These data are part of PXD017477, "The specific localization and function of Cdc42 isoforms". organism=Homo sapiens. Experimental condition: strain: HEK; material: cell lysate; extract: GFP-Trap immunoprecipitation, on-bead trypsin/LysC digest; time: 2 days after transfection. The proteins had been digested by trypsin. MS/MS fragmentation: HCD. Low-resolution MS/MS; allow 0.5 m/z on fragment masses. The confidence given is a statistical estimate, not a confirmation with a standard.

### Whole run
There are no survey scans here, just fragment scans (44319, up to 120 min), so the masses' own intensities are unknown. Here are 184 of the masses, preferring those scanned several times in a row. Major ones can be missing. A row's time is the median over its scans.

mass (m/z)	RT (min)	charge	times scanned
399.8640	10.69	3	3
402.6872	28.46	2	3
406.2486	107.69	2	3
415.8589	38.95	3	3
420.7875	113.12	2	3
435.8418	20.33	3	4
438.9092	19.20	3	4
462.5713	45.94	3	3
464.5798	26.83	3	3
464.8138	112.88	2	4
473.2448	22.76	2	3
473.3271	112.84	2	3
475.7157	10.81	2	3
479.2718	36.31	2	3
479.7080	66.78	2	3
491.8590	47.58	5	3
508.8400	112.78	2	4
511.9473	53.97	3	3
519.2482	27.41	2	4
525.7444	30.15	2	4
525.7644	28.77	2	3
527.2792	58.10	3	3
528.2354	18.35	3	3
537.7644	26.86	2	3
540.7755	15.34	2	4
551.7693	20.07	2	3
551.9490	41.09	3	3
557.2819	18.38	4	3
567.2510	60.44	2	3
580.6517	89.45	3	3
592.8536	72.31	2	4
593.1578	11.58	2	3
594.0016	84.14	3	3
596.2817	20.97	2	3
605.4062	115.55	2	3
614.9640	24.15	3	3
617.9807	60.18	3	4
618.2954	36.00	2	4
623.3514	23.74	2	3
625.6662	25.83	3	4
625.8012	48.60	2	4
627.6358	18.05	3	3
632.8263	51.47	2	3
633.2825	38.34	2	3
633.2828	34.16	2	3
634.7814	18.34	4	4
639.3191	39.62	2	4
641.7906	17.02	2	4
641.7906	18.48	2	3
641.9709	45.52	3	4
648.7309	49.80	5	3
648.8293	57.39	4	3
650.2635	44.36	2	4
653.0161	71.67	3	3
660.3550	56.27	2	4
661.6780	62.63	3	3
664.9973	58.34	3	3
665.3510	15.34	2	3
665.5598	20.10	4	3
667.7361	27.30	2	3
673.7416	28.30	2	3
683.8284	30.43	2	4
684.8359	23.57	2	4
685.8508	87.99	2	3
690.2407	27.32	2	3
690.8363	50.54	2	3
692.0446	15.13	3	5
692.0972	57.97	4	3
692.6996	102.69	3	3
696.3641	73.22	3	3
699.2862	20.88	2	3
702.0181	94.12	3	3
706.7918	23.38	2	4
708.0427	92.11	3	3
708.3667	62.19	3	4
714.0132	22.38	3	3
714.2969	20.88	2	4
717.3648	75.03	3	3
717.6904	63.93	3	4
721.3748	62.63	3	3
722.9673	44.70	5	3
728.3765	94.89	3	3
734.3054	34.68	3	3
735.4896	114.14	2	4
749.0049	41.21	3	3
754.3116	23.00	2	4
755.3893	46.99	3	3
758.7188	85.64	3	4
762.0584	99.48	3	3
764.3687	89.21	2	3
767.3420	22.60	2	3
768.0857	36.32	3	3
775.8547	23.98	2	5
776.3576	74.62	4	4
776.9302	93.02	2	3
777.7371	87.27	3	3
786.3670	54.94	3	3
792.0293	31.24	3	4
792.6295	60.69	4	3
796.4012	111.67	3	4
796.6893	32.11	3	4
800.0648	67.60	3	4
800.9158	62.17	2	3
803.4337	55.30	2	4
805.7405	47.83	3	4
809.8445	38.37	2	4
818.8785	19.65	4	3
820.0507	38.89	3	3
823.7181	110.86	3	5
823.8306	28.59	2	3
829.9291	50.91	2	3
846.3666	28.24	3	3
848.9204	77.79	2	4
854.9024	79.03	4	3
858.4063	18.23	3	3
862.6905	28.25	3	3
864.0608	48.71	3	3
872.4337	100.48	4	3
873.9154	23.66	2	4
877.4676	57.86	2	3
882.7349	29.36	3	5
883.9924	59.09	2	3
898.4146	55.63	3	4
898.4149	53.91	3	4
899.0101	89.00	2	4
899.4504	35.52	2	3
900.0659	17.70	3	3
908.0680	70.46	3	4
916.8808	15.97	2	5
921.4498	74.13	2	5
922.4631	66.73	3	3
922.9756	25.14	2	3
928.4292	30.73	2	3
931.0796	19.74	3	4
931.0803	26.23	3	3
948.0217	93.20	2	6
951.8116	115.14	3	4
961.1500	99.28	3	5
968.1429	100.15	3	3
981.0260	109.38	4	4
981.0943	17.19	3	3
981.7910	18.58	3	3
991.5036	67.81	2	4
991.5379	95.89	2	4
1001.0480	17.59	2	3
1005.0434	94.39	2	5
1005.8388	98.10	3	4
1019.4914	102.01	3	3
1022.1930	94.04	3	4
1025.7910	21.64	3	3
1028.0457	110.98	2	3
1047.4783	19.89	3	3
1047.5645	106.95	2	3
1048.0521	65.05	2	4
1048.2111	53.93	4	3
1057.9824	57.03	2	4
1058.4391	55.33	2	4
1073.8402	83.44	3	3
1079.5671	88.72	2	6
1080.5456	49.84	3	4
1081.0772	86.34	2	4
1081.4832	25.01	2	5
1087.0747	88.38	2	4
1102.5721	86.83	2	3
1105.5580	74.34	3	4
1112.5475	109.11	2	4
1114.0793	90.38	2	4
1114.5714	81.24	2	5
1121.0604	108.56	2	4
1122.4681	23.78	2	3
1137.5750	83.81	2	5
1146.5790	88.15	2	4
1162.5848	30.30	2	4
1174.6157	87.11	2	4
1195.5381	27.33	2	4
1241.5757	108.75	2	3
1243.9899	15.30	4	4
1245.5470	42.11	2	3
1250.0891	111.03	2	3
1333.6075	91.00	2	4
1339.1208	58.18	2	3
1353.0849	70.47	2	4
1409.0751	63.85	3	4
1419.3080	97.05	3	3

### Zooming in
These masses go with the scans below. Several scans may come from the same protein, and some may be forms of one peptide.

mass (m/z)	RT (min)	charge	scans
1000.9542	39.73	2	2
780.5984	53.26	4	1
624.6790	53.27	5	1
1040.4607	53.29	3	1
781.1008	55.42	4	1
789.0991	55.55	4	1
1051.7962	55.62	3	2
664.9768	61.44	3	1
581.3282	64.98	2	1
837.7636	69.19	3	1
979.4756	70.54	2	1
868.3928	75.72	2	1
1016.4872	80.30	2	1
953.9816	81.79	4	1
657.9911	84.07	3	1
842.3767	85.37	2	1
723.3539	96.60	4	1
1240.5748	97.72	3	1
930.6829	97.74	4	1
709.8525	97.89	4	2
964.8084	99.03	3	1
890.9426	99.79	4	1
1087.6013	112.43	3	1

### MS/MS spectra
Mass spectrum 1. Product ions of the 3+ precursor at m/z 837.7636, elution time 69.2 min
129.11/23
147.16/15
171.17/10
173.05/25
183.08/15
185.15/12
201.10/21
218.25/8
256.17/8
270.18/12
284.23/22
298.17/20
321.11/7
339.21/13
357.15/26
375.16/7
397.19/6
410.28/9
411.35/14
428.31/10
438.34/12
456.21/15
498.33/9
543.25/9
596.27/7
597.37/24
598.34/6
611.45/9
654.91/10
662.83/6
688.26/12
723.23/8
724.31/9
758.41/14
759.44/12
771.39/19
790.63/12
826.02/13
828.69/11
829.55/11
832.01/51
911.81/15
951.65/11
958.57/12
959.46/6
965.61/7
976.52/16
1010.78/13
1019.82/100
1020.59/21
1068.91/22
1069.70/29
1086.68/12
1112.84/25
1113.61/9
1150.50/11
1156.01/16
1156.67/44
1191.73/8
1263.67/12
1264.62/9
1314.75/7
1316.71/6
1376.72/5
Call: EASSVSEELHKEVQEAFLTLHK
How sure: firm, 99%
Protein: Alpha-ketoglutarate-dependent dioxygenase FTO (FTO, Q9C0B1)
Explained peaks: y(17)^2+ at 1019.82; parent-18^3+ at 832.01; b(4)-18 at 357.15; a(2) at 173.05; y(19)^2+ at 1112.84; y(1)-18 at 129.11; y(2) at 284.23; b(2) at 201.10; y(20)^3+ at 771.39; y(20)^2+ at 1156.01; b(5)-18 at 456.21; b(2)-18 at 183.08; y(15)^2+ at 911.81; y(1) at 147.16; y(6) at 758.41; y(9) at 1086.68; y(8) at 958.57; y(13)^2+ at 790.63; b(3)-18 at 270.18; y(7) at 829.55; b(12)-18^2+ at 654.91; y(5) at 611.45; y(4) at 498.33; b(6)-18 at 543.25; y(21)^2+ at 1191.73; y(11) at 1314.75; b(4) at 375.16; y(8) isotope at 959.46; y(3) at 397.19

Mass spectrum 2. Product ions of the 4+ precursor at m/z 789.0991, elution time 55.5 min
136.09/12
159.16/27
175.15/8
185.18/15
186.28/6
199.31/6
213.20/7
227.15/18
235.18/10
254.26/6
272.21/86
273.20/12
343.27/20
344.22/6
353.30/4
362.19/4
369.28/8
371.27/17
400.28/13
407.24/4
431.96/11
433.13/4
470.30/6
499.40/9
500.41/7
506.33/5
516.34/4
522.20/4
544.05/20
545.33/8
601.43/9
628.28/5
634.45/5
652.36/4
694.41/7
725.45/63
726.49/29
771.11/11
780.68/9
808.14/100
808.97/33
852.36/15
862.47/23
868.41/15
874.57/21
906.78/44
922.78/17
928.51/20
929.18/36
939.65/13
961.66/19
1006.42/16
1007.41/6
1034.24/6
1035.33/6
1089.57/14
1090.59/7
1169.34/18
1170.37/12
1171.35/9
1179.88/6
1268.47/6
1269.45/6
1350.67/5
Call: TGLVYDQNM[+15.9949]M[+15.9949]NHCNLWDSHHPEVPQR
How sure: good, 90%
Protein: Protein deacetylase HDAC6 (HDAC6, Q9UBN7)
Explained peaks: y(13)^2+ at 808.14; b(3) at 272.21; y(6) at 725.45; y(6) isotope at 726.49; y(7) at 862.47; a(4) at 343.27; y(9)^2+ at 544.05; y(23)^3+ at 961.66; b(4) at 371.27; y(3) at 400.28; Y immonium at 136.09; y(7)^2+ at 431.96; y(4) at 499.40; y(10)^2+ at 601.43; y(1) at 175.15; y(11)^2+ at 694.41; b(3)-18 at 254.26; y(5) at 628.28; a(5) at 506.33; b(4)-18 at 353.30; b(5)-18 at 516.34

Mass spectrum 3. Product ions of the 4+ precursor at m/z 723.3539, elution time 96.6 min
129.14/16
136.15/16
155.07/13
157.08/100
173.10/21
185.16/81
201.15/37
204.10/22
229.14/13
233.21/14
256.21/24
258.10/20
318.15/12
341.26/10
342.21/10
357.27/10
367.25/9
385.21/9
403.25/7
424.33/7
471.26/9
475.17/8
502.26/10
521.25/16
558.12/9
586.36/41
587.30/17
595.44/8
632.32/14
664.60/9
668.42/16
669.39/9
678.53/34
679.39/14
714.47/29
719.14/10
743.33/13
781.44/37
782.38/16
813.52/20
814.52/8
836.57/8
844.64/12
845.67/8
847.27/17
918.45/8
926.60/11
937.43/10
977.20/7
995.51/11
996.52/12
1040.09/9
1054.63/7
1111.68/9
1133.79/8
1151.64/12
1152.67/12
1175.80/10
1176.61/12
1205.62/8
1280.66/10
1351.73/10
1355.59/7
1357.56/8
Call: no peptide assigned

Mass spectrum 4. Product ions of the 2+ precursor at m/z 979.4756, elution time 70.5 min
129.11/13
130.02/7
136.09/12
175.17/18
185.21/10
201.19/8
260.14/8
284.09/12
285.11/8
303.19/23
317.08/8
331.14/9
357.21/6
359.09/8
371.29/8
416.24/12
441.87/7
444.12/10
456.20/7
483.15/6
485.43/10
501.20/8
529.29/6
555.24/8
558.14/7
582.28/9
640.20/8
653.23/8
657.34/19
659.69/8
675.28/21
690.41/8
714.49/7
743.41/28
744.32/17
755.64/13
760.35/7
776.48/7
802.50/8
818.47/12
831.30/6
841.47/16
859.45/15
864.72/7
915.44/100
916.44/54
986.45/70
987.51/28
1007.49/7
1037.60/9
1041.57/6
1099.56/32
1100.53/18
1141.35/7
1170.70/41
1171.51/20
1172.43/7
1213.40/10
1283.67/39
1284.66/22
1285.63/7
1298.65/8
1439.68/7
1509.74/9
Call: GSGDVCGVLALAPGTNAGDGAR
How sure: good, 90%
Protein: Probable N-acetyltransferase 14 (NAT14, Q8WUY8)
Explained peaks: y(10) at 915.44; y(11) at 986.45; y(10) isotope at 916.44; y(13) at 1170.70; y(14) at 1283.67; y(12) at 1099.56; y(11) isotope at 987.51; y(8)-18 at 743.41; y(3) at 303.19; y(14) isotope at 1284.66; b(8) at 675.28; y(13) isotope at 1171.51; b(8)-18 at 657.34; y(1) at 175.17; y(12) isotope at 1100.53; b(10)-18 at 841.47; b(10) at 859.45; y(9) at 818.47; b(5) at 416.24; b(4) at 317.08; b(6)-18 at 501.20; b(15) at 1298.65; a(9) at 760.35; b(7)-18 at 558.14; y(16) at 1439.68; a(10) at 831.30; y(6)-17 at 529.29

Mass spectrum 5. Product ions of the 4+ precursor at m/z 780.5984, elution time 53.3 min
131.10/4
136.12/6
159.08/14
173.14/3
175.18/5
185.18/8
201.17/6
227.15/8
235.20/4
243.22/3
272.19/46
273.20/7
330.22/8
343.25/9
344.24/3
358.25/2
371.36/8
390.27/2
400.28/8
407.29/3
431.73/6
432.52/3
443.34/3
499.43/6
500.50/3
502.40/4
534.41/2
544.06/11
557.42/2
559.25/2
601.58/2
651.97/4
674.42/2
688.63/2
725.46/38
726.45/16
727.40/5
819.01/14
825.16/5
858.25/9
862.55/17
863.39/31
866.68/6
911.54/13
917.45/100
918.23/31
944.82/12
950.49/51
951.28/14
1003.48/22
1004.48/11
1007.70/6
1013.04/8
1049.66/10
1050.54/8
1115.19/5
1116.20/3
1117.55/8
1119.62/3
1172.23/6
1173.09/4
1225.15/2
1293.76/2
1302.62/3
Call: no reliable match

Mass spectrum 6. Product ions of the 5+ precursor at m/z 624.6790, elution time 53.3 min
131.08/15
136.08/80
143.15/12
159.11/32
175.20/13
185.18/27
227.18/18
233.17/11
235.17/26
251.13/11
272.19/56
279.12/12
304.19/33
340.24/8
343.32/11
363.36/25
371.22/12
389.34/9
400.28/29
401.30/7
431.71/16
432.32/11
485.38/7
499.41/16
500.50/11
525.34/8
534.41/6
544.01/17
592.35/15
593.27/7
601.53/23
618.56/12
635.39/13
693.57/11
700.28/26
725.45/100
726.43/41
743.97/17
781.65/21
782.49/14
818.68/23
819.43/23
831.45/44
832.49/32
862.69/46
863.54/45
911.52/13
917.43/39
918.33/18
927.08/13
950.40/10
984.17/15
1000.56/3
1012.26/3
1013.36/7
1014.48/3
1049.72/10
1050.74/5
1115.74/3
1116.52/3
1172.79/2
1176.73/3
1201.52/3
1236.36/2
Call: unassigned

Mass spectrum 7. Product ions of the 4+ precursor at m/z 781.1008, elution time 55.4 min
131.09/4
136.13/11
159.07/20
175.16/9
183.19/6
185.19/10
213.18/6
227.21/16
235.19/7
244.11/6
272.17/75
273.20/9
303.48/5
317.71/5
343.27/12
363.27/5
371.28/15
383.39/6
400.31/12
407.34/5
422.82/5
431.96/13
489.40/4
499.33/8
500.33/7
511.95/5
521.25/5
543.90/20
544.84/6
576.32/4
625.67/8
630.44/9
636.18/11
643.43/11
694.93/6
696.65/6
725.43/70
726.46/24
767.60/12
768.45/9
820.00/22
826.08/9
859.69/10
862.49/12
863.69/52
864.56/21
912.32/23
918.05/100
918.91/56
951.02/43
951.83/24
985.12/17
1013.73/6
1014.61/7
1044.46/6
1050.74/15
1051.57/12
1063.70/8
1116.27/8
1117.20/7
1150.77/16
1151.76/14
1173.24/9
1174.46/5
Compared with scan 2, the neutral mass is about 31.99 Da lighter. The peaks in common include that scan's b(4), y(1), y(3), y(4), y(6), y(7), y(7)^2+ and y(9)^2+. Shifted by that mass, divided by the ion's charge: scan 2's y(23)^3+ to 951.02.
Call: TGLVYDQNMMNHCNLWDSHHPEVPQR
How sure: good, 90%
Protein: Protein deacetylase HDAC6 (HDAC6, Q9UBN7)
Explained peaks: y(22)^3+ at 918.05; b(3) at 272.17; y(6) at 725.43; y(21)^3+ at 863.69; y(23)^3+ at 951.02; y(6) isotope at 726.46; y(9)^2+ at 543.90; y(16)^2+ at 985.12; y(17)^2+ at 1050.74; b(4) at 371.28; y(7)^2+ at 431.96; y(7) at 862.49; a(4) at 343.27; y(3) at 400.31; Y immonium at 136.13; y(14)^2+ at 859.69; y(1) at 175.16; y(19)^2+ at 1173.24; y(4) at 499.33; y(18)^2+ at 1116.27; a(3) at 244.11; y(6)^2+ at 363.27; a(2) at 131.09

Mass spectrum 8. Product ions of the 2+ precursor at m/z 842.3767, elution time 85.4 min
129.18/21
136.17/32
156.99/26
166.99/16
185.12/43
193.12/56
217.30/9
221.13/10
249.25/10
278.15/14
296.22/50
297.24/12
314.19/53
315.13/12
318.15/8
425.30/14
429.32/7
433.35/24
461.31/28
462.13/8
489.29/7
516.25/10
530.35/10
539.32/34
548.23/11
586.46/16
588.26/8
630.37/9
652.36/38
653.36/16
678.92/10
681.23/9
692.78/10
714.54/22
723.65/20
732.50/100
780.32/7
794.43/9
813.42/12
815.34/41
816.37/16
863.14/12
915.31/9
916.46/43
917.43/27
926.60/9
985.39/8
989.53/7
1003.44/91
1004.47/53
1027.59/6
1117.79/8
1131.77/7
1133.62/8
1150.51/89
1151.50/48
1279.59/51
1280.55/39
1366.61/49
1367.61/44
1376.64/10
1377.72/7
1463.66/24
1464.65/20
Call: GYPSEFSTYLNFCR
How sure: good, 90%
Protein: Casein kinase I isoform epsilon (CSNK1E, P49674)
Explained peaks: y(12)^2+ at 732.50; y(8) at 1003.44; y(9) at 1150.51; a(2) at 193.12; y(8) isotope at 1004.47; y(10) at 1279.59; y(11) at 1366.61; y(9) isotope at 1151.50; y(11) isotope at 1367.61; y(7) at 916.46; y(6) at 815.34; y(10) isotope at 1280.55; y(5) at 652.36; y(4) at 539.32; Y immonium at 136.17; y(7) isotope at 917.43; y(12) at 1463.66; y(12) isotope at 1464.65; y(6) isotope at 816.37; y(5) isotope at 653.36; y(3) at 425.30; y(2) at 278.15; b(2) at 221.13; b(5)-18 at 516.25; b(6) at 681.23; b(3) at 318.15; y(8)-18 at 985.39

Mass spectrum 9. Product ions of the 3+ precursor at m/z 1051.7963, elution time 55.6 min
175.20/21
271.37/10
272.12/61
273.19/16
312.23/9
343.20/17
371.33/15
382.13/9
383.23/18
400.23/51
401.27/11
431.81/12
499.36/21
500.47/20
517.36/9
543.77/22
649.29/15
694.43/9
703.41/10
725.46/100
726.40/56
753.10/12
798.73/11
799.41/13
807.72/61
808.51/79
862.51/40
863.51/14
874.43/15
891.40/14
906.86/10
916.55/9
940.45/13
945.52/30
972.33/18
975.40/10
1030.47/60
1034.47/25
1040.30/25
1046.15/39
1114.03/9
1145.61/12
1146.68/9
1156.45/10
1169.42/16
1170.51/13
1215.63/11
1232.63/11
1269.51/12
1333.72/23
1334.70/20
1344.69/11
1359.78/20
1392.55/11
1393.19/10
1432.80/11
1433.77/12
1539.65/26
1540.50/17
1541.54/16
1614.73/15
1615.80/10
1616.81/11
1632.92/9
The same neutral mass as scan 2, at another charge and at about the same time. Recurring here: that scan's y(1), y(3), y(4), y(6), y(7), y(7)^2+, y(11)^2+ and y(13)^2+.
Call: TGLVYDQNM[+15.9949]M[+15.9949]NHCNLWDSHHPEVPQR
How sure: good, 90%
Protein: Protein deacetylase HDAC6 (HDAC6, Q9UBN7)
Explained peaks: y(6) at 725.46; y(13)^2+ at 807.72; b(3) at 272.12; y(6) isotope at 726.40; y(3) at 400.23; y(7) at 862.51; parent-18^3+ at 1046.15; b(13) at 1539.65; b(17)^2+ at 1034.47; y(4) at 499.36; y(1) at 175.20; y(3)-17 at 383.23; b(13) isotope at 1540.50; b(4) at 371.33; b(8)-17 or y(21)^3+ at 874.43; b(6) at 649.29; y(13) at 1614.73; b(8) at 891.40; y(7)^2+ at 431.81; y(3) isotope at 401.27; y(23)-18^2+ at 1432.80; y(22)^2+ at 1392.55; y(13) isotope at 1615.80; y(11)^2+ at 694.43

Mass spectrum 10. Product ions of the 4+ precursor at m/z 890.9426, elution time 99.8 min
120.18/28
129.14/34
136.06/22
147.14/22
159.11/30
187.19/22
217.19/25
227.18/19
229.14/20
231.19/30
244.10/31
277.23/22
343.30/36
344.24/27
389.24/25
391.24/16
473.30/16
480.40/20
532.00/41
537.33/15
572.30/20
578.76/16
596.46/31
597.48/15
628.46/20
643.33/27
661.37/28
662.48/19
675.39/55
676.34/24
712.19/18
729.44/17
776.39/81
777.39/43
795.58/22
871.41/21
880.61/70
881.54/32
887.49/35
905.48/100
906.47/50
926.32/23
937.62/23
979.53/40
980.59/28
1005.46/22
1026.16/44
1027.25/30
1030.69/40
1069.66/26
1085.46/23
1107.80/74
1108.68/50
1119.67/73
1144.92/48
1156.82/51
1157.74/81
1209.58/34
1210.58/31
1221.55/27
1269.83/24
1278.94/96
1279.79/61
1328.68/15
Call: SASYKPVFVTEITDDLHFYVQDVETGTQLEK selected as M+1
How sure: fair, 80%
Next best: SASYKPVFVTEITDDLHFYVQ[+0.9840]DVETGTQLEK, speculative, 5%
Deamidation and a 13C precursor both add about 1 Da.
Protein: Staphylococcal nuclease domain-containing protein 1 (SND1, Q7KZF4)
Explained peaks (top candidate): y(8) at 905.48; b(22)^2+ at 1278.94; y(7) at 776.39; b(19)^2+ at 1107.80; y(10) or y(19)^2+ at 1119.67; b(8) at 880.61; y(6) at 675.39; y(8) isotope at 906.47; b(18)^2+ at 1026.16; y(7) isotope at 777.39; b(9) at 979.53; b(11) at 1209.58; y(1)-18 at 129.14; b(8) isotope at 881.54; b(11) isotope at 1210.58; b(2) at 159.11; F immonium at 120.18; b(9) isotope at 980.59; b(21)^2+ at 1221.55; y(3) at 389.24; b(22)-18^2+ at 1269.83; y(6) isotope at 676.34; y(1) at 147.14; Y immonium at 136.06; b(4)-18 at 391.24; b(5) at 537.33

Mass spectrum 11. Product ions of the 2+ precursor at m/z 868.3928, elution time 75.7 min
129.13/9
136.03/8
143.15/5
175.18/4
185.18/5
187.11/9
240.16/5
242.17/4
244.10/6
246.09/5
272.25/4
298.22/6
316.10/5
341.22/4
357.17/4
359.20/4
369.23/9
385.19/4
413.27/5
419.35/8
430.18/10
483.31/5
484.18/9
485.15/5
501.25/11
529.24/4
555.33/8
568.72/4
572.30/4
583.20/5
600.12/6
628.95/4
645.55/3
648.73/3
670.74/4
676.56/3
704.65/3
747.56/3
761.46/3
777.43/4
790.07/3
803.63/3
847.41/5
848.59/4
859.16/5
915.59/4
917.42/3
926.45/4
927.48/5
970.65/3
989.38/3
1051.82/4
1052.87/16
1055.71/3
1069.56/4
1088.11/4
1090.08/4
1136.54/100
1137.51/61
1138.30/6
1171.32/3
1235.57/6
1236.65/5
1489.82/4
Call: ANEDAVPLCMSADFPR
How sure: good, 90%
Protein: Alpha-ketoglutarate-dependent dioxygenase FTO (FTO, Q9C0B1)
Explained peaks: y(10) at 1136.54; y(10) isotope at 1137.51; b(5) at 501.25; b(4) at 430.18; b(5)-17 at 484.18; y(3) at 419.35; y(11) at 1235.57; b(3)-17 at 298.22; b(4)-17 at 413.27; y(11) isotope at 1236.65; b(5)-18 at 483.31; b(6)-17 at 583.20; y(1) at 175.18; y(8) at 926.45; a(6) at 572.30; y(2) at 272.25

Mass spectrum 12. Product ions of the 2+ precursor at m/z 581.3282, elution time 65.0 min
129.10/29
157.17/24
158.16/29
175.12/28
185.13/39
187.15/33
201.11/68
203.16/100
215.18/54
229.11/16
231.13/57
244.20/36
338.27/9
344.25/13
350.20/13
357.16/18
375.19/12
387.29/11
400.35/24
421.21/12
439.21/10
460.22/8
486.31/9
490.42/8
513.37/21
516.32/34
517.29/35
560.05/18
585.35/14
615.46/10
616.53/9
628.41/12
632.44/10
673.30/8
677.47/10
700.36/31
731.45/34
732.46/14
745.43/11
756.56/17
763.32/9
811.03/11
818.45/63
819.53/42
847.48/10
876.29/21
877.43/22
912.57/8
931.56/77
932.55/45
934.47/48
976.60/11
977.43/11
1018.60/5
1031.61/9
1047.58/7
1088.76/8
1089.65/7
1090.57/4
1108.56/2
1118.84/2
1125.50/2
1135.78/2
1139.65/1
Call: MVLSGCAIIVR
How sure: good, 90%
Protein: Staphylococcal nuclease domain-containing protein 1 (SND1, Q7KZF4)
Explained peaks: a(2) at 203.16; y(9) at 931.56; y(8) at 818.45; b(2) at 231.13; y(9) isotope at 932.55; y(8) isotope at 819.53; y(7) at 731.45; y(1)-17 at 158.16; y(1) at 175.12; y(1)-18 at 157.17; y(7) isotope at 732.46; b(3) at 344.25; y(3) at 387.29; a(5) at 460.22

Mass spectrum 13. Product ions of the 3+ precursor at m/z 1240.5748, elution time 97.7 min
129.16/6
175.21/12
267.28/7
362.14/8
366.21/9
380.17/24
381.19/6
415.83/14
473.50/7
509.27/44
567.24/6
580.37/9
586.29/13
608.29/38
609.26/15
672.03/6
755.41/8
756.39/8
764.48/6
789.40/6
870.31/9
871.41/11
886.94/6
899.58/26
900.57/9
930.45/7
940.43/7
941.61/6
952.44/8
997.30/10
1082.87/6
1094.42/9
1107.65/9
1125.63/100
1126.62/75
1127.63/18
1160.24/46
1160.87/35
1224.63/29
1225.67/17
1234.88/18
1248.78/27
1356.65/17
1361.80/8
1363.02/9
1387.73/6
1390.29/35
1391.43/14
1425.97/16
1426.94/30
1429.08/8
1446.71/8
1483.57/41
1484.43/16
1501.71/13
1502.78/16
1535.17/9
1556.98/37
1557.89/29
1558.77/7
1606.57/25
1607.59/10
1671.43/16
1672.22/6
Call: LEHEVFDAGEVFGIMQVEEVEEEEDEAAREVR
How sure: good, 90%
Protein: Tubulin--tyrosine ligase-like protein 12 (TTLL12, Q14166)
Explained peaks: y(30)^3+ at 1160.24; b(4) at 509.27; y(26)^2+ at 1483.57; b(5) at 608.29; y(27)^2+ at 1556.98; y(24)^2+ at 1390.29; y(28)^2+ at 1606.57; b(3) at 380.17; parent-18^3+ at 1234.88; y(25)^2+ at 1425.97; b(5) isotope at 609.26; y(7)^2+ at 415.83; y(1) at 175.21; b(7) at 870.31; a(5) at 580.37; b(6) at 755.41; b(3)-18 at 362.14; y(23)^2+ at 1361.80; y(8)^2+ at 473.50; b(3) isotope at 381.19

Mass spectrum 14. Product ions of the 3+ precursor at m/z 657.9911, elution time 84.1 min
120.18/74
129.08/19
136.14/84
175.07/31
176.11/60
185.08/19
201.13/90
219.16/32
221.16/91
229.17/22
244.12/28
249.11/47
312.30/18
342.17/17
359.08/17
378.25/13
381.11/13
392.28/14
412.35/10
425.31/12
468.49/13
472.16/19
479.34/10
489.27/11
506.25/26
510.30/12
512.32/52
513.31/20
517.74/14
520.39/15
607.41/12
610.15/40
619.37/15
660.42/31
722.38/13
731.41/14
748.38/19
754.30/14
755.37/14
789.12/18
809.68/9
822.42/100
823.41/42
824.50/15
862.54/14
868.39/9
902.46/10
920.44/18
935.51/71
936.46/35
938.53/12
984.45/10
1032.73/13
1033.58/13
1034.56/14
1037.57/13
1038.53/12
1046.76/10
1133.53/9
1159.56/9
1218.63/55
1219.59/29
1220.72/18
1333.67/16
Call: FTFDQDPSVLYFSIHR
How sure: firm, 99%
Protein: Protein deacetylase HDAC6 (HDAC6, Q9UBN7)
Explained peaks: y(6) at 822.42; a(2) at 221.16; Y immonium at 136.14; F immonium at 120.18; y(7) at 935.51; y(10) at 1218.63; y(4) at 512.32; b(2) at 249.11; y(6) isotope at 823.41; y(10)^2+ at 610.15; y(7) isotope at 936.46; y(1) at 175.07; y(10) isotope at 1219.59; y(4) isotope at 513.31; y(13)^2+ at 789.12; y(2) at 312.30; y(11) at 1333.67; y(8) at 1034.56; y(8)^2+ at 517.74; y(14)^2+ at 862.54; y(12)^2+ at 731.41; b(6) at 754.30; b(9) at 1037.57; y(7)^2+ at 468.49; b(9)-18^2+ at 510.30; y(3) at 425.31; b(8) at 938.53; b(10)-17 at 1133.53

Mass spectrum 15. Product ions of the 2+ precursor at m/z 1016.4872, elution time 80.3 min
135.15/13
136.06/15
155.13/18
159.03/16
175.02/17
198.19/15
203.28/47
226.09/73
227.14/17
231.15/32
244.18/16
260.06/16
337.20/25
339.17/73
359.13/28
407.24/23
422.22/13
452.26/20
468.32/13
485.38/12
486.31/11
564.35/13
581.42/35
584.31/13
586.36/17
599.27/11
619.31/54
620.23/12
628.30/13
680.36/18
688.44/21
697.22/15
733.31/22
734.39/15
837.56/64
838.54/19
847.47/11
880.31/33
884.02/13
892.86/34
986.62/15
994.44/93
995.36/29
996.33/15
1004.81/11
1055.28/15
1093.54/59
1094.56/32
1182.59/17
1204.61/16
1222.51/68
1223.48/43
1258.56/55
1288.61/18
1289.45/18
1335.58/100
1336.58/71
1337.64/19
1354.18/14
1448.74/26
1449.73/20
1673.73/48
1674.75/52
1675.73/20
Call: VMQPQILEVNFNPDCER
How sure: good, 90%
Protein: Tubulin--tyrosine ligase-like protein 12 (TTLL12, Q14166)
Explained peaks: y(11) at 1335.58; y(8) at 994.44; y(11) isotope at 1336.58; y(10) at 1222.51; y(14)^2+ at 837.56; y(9) at 1093.54; y(5) at 619.31; y(14) isotope at 1674.75; y(14) at 1673.73; a(2) at 203.28; y(10) isotope at 1223.48; y(7) at 880.31; y(9) isotope at 1094.56; b(2) at 231.15; y(8) isotope at 995.36; b(3) at 359.13; y(12) at 1448.74; y(3) at 407.24; y(6) at 733.31; y(12) isotope at 1449.73; b(6)-17 at 680.36; y(1) at 175.02; y(10)-18 at 1204.61; b(5) at 584.31; y(5) isotope at 620.23

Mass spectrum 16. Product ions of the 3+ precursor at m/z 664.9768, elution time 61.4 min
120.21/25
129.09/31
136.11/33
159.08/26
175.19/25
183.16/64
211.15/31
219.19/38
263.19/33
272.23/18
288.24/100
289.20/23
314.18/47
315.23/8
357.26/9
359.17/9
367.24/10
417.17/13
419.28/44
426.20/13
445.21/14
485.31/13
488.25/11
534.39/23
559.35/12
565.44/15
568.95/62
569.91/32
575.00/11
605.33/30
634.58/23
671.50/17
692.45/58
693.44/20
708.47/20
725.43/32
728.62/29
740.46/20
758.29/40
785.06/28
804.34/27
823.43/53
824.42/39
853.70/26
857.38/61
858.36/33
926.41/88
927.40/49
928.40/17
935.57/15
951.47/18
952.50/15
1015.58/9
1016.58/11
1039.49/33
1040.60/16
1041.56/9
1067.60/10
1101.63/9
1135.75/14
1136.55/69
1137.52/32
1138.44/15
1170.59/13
Relative to scan 11, the neutral mass is about 257.14 Da heavier. Recurring here: scan 11's y(1), y(2), y(3), y(8) and y(10). Shifted by that mass: that scan's b(5) to 758.29 (b(7) here).
Call: EKANEDAVPLCMSADFPR
How sure: good, 90%
Protein: Alpha-ketoglutarate-dependent dioxygenase FTO (FTO, Q9C0B1)
Explained peaks: y(8) at 926.41; y(10) at 1136.55; y(10)^2+ at 568.95; b(8) at 857.38; y(6) at 692.45; y(7) at 823.43; y(8) isotope at 927.40; y(3) at 419.28; b(7) at 758.29; b(8) isotope at 858.36; y(9) at 1039.49; y(10) isotope at 1137.52; y(5) at 605.33; F immonium at 120.21; y(1) at 175.19; b(10)^2+ or y(4) at 534.39; y(6) isotope at 693.44; y(2) at 272.23; y(9) isotope at 1040.60; b(11) at 1170.59; b(4)-17 at 426.20; b(10) at 1067.60

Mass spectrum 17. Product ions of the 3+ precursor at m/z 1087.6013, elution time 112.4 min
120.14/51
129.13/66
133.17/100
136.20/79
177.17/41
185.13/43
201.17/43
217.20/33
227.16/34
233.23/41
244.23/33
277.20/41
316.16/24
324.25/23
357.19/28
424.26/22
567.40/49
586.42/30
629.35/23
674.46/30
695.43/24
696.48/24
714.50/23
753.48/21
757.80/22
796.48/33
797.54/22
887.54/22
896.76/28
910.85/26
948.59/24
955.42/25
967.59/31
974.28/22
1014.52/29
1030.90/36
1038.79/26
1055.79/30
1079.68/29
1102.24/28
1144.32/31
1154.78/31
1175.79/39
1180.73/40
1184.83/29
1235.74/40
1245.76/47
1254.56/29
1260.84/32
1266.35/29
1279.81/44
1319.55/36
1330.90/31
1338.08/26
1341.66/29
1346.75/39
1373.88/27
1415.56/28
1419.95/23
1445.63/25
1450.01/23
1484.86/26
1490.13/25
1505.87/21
Call: unassigned

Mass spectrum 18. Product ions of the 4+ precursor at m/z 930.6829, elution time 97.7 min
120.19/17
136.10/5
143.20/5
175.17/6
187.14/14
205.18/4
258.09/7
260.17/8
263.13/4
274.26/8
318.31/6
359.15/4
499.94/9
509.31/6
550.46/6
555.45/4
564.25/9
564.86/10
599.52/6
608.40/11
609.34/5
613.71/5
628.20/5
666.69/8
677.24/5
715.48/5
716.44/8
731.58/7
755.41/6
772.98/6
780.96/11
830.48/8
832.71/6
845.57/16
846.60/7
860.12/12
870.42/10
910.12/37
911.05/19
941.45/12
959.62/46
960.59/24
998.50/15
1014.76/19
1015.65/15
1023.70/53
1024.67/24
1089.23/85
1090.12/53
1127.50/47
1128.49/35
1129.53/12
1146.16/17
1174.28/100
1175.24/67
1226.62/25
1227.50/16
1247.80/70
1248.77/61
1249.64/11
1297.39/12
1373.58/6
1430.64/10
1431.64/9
Same neutral mass as scan 13, at another charge and at about the same time. Shared peaks include scan 13's b(4), b(5), b(6), b(7) and y(1).
Call: LEHEVFDAGEVFGIMQVEEVEEEEDEAAREVR
How sure: firm, 99%
Protein: Tubulin--tyrosine ligase-like protein 12 (TTLL12, Q14166)
Explained peaks: y(20)^2+ at 1174.28; y(18)^2+ at 1089.23; y(21)^2+ at 1247.80; y(17)^2+ at 1023.70; b(10) at 1127.50; y(16)^2+ at 959.62; y(15)^2+ at 910.12; b(10) isotope at 1128.49; b(11) at 1226.62; y(17)-18^2+ at 1014.76; F immonium at 120.19; b(11) isotope at 1227.50; y(14)^2+ at 845.57; b(9) at 998.50; b(8) at 941.45; y(22)^2+ at 1297.39; b(5) at 608.40; y(13)^2+ at 780.96; b(13) at 1430.64; b(7) at 870.42; b(10)^2+ at 564.25; b(13) isotope at 1431.64; b(9)^2+ at 499.94; y(11)^2+ at 666.69; y(7) at 830.48; y(2) at 274.26; y(12)^2+ at 731.58; b(4) at 509.31; b(6) at 755.41; b(12) at 1373.58; y(1) at 175.17; b(11)^2+ at 613.71; b(5) isotope at 609.34

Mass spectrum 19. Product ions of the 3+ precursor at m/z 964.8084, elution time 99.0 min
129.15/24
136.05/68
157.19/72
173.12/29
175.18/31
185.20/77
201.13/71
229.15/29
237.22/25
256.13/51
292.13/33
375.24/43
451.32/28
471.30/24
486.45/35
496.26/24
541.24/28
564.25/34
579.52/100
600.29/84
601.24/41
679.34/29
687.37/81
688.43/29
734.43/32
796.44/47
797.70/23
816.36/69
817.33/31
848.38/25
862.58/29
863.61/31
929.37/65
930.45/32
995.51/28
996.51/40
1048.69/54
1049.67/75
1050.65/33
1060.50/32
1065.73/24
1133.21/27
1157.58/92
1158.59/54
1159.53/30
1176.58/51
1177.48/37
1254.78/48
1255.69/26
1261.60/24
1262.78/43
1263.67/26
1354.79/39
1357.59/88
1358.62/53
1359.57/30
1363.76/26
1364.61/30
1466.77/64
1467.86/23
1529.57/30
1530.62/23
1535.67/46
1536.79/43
Call: ALAEGVSASLHTLLGDPCPMLESPGAPCR
How sure: good, 90%
Protein: Protein deacetylase HDAC6 (HDAC6, Q9UBN7)
Explained peaks: y(11)^2+ at 579.52; y(11) at 1157.58; y(13) at 1357.59; y(6) at 600.29; y(7) at 687.37; b(2) at 185.20; a(2) or y(1)-18 at 157.19; y(8) at 816.36; y(9) at 929.37; y(11) isotope at 1158.59; y(13) isotope at 1358.62; y(23)^2+ at 1176.58; b(3) at 256.13; y(25)^2+ at 1254.78; b(16) at 1535.67; y(3) at 375.24; b(16) isotope at 1536.79; y(6) isotope at 601.24; y(27)^2+ at 1354.79; y(9) isotope at 930.45; y(10) at 1060.50; y(1) at 175.18; y(8) isotope at 817.33; y(15) at 1529.57; y(7) isotope at 688.43; y(13)^2+ at 679.34; b(6) at 541.24; y(22)^2+ at 1133.21; b(14) at 1363.76; y(15) isotope at 1530.62

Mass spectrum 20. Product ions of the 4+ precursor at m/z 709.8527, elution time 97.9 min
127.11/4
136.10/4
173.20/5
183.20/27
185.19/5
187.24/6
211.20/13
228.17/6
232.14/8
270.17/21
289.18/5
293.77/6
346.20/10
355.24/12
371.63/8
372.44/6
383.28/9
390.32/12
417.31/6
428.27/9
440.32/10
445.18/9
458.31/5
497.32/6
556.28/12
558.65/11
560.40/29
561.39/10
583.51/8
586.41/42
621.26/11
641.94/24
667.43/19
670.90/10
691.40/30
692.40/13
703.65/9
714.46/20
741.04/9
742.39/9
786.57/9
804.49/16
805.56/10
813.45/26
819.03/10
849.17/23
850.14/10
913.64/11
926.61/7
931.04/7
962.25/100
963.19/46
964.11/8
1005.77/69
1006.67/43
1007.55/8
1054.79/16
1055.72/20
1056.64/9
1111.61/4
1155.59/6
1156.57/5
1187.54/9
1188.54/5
Call: GDPLGGCQVSPEGYAHLTHLLMGLASGR
How sure: good, 90%
Protein: Protein deacetylase HDAC6 (HDAC6, Q9UBN7)
Explained peaks: y(18)^2+ at 962.25; y(19)^2+ at 1005.77; y(7) at 691.40; y(6) at 560.40; y(18)^3+ at 641.94; y(16)^2+ at 849.17; b(3) at 270.17; y(8) at 804.49; y(10) at 1054.79; y(7) isotope at 692.40; y(4) at 390.32; a(4) at 355.24; y(17)^2+ at 913.64; b(5) at 440.32; y(7)^2+ at 346.20; y(19)^3+ at 670.90; y(8) isotope at 805.56; y(24)^3+ at 819.03; y(6) isotope at 561.39; b(4) at 383.28; y(13)^2+ at 703.65; y(8)-18 at 786.57; y(2) at 232.14; y(11) at 1155.59; b(6) at 497.32; b(2) at 173.20; y(11) isotope at 1156.57; Y immonium at 136.10

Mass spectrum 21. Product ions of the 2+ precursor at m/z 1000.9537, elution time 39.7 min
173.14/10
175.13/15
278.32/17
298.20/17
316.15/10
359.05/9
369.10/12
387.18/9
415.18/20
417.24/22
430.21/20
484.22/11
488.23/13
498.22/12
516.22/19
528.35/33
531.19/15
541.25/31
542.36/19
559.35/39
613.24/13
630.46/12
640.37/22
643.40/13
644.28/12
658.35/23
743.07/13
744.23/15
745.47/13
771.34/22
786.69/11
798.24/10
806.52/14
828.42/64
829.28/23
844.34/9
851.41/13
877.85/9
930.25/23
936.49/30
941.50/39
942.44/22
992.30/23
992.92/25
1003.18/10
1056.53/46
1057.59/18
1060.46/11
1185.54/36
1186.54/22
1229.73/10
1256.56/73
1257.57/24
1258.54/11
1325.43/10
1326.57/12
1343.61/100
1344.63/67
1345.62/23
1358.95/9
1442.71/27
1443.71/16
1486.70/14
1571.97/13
Call: AATGEEVSAEDLGGADLHCR
How sure: good, 90%
Protein: Methylcrotonoyl-CoA carboxylase beta chain, mitochondrial (MCCC2, Q9HCC0)
Explained peaks: y(13) at 1343.61; y(12) at 1256.56; y(13) isotope at 1344.63; y(8) at 828.42; y(10) at 1056.53; b(6) at 559.35; y(9) at 941.50; y(11) at 1185.54; y(4) at 528.35; b(6)-18 at 541.25; y(14) at 1442.71; y(12) isotope at 1257.57; b(7) at 658.35; y(8) isotope at 829.28; y(7) at 771.34; y(9) isotope at 942.44; y(11) isotope at 1186.54; b(7)-18 at 640.37; y(3) at 415.18; b(5) at 430.21; y(10) isotope at 1057.59; y(14) isotope at 1443.71; a(6) at 531.19; y(1) at 175.13; y(5) at 643.40; y(13)-17 at 1326.57; y(15)^2+ at 786.69; b(11) at 1060.46

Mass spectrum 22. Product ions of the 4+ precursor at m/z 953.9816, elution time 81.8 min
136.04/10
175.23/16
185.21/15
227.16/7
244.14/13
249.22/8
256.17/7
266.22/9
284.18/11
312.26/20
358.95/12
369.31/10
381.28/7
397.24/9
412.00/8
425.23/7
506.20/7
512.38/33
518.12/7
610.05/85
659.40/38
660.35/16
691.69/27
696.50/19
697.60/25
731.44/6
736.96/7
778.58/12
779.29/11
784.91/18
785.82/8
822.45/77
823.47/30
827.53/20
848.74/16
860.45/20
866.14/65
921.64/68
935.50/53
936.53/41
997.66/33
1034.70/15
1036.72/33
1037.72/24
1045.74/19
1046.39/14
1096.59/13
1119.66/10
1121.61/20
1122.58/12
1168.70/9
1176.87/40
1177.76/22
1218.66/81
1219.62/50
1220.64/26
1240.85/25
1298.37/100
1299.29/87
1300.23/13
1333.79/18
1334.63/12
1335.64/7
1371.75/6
Relative to scan 14, the neutral mass is about 1840.95 Da heavier. The peaks in common include scan 14's y(6), y(7), y(8), y(8)^2+, y(10), y(10)^2+, y(11) and y(12)^2+.
Call: RVLIVDWDVHHGQGTQFTFDQDPSVLYFSIHR
How sure: firm, 99%
Protein: Protein deacetylase HDAC6 (HDAC6, Q9UBN7)
Explained peaks: b(22)^2+ at 1298.37; y(10)^2+ at 610.05; y(10) at 1218.66; y(6) at 822.45; b(16)^2+ at 921.64; b(22)^3+ at 866.14; y(7) at 935.50; y(10) isotope at 1219.62; y(7) isotope at 936.53; b(20)^2+ at 1176.87; y(5) at 659.40; b(18)-18^2+ at 1036.72; y(4) at 512.38; b(8) at 997.66; y(6) isotope at 823.47; b(21)^2+ at 1240.85; b(18)^3+ at 697.60; y(2) at 312.26; b(21)^3+ at 827.53; y(9) at 1121.61; b(6) at 696.50; b(18)^2+ at 1045.74; b(20)^3+ at 784.91; y(11) at 1333.79; y(5) isotope at 660.35; y(1) at 175.23; b(3)^2+ at 185.21; y(8) at 1034.70; b(9) at 1096.59; y(11) isotope at 1334.63; b(13)^2+ at 778.58; y(9) isotope at 1122.58; b(3) at 369.31; Y immonium at 136.04; y(6)^2+ at 412.00; b(2) at 256.17; y(3) at 425.23; y(8)^2+ at 518.12; y(12)^2+ at 731.44

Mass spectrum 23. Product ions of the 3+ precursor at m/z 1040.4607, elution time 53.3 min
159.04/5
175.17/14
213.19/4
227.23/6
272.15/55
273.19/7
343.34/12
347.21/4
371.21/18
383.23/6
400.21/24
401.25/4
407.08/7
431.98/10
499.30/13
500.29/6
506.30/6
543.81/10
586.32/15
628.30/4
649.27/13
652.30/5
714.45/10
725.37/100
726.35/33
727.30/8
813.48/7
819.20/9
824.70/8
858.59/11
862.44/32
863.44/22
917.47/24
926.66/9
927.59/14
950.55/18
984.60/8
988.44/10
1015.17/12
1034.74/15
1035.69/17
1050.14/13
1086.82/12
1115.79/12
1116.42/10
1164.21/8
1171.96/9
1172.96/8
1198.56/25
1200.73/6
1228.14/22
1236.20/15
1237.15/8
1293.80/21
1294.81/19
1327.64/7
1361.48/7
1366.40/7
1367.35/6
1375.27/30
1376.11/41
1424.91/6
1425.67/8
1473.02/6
Call: unknown

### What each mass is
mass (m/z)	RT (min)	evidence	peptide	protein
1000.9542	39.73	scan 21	AATGEEVSAEDLGGADLHCR	MCCC2
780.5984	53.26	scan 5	unknown	-
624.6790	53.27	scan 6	unknown	-
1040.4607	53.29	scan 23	unknown	-
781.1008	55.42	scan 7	TGLVYDQNMMNHCNLWDSHHPEVPQR	HDAC6
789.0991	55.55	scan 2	TGLVYDQNM[+15.9949]M[+15.9949]NHCNLWDSHHPEVPQR	HDAC6
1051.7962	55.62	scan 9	TGLVYDQNM[+15.9949]M[+15.9949]NHCNLWDSHHPEVPQR	HDAC6
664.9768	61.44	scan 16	EKANEDAVPLCMSADFPR	FTO
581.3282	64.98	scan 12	MVLSGCAIIVR	SND1
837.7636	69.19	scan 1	EASSVSEELHKEVQEAFLTLHK	FTO
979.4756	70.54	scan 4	GSGDVCGVLALAPGTNAGDGAR	NAT14
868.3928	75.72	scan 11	ANEDAVPLCMSADFPR	FTO
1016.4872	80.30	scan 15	VMQPQILEVNFNPDCER	TTLL12
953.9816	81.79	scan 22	RVLIVDWDVHHGQGTQFTFDQDPSVLYFSIHR	HDAC6
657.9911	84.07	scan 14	FTFDQDPSVLYFSIHR	HDAC6
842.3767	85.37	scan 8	GYPSEFSTYLNFCR	CSNK1E
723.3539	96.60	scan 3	unknown	-
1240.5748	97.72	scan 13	LEHEVFDAGEVFGIMQVEEVEEEEDEAAREVR	TTLL12
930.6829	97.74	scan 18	LEHEVFDAGEVFGIMQVEEVEEEEDEAAREVR	TTLL12
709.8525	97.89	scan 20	GDPLGGCQVSPEGYAHLTHLLMGLASGR	HDAC6
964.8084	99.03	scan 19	ALAEGVSASLHTLLGDPCPMLESPGAPCR	HDAC6
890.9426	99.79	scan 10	SASYKPVFVTEITDDLHFYVQDVETGTQLEK selected as M+1 (uncertain)	SND1
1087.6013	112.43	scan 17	unknown	-

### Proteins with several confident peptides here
- Scans 1, 11 and 16: 3 peptides of Alpha-ketoglutarate-dependent dioxygenase FTO (FTO, Q9C0B1). These scans cover residues 53-74 and 161-178 of its 505 residues.
- Scans 2, 7, 9, 14, 19, 20 and 22: 5 peptides of Protein deacetylase HDAC6 (HDAC6, Q9UBN7). These scans cover residues 246-277, 390-418, 481-506 and 746-773 of its 1215 residues.
- Scans 10 and 12: 2 peptides of Staphylococcal nuclease domain-containing protein 1 (SND1, Q7KZF4). These scans cover residues 26-36 and 679-709 of its 910 residues.
- Scans 13, 15 and 18: 2 peptides of Tubulin--tyrosine ligase-like protein 12 (TTLL12, Q14166). These scans cover residues 56-87 and 598-614 of its 644 residues.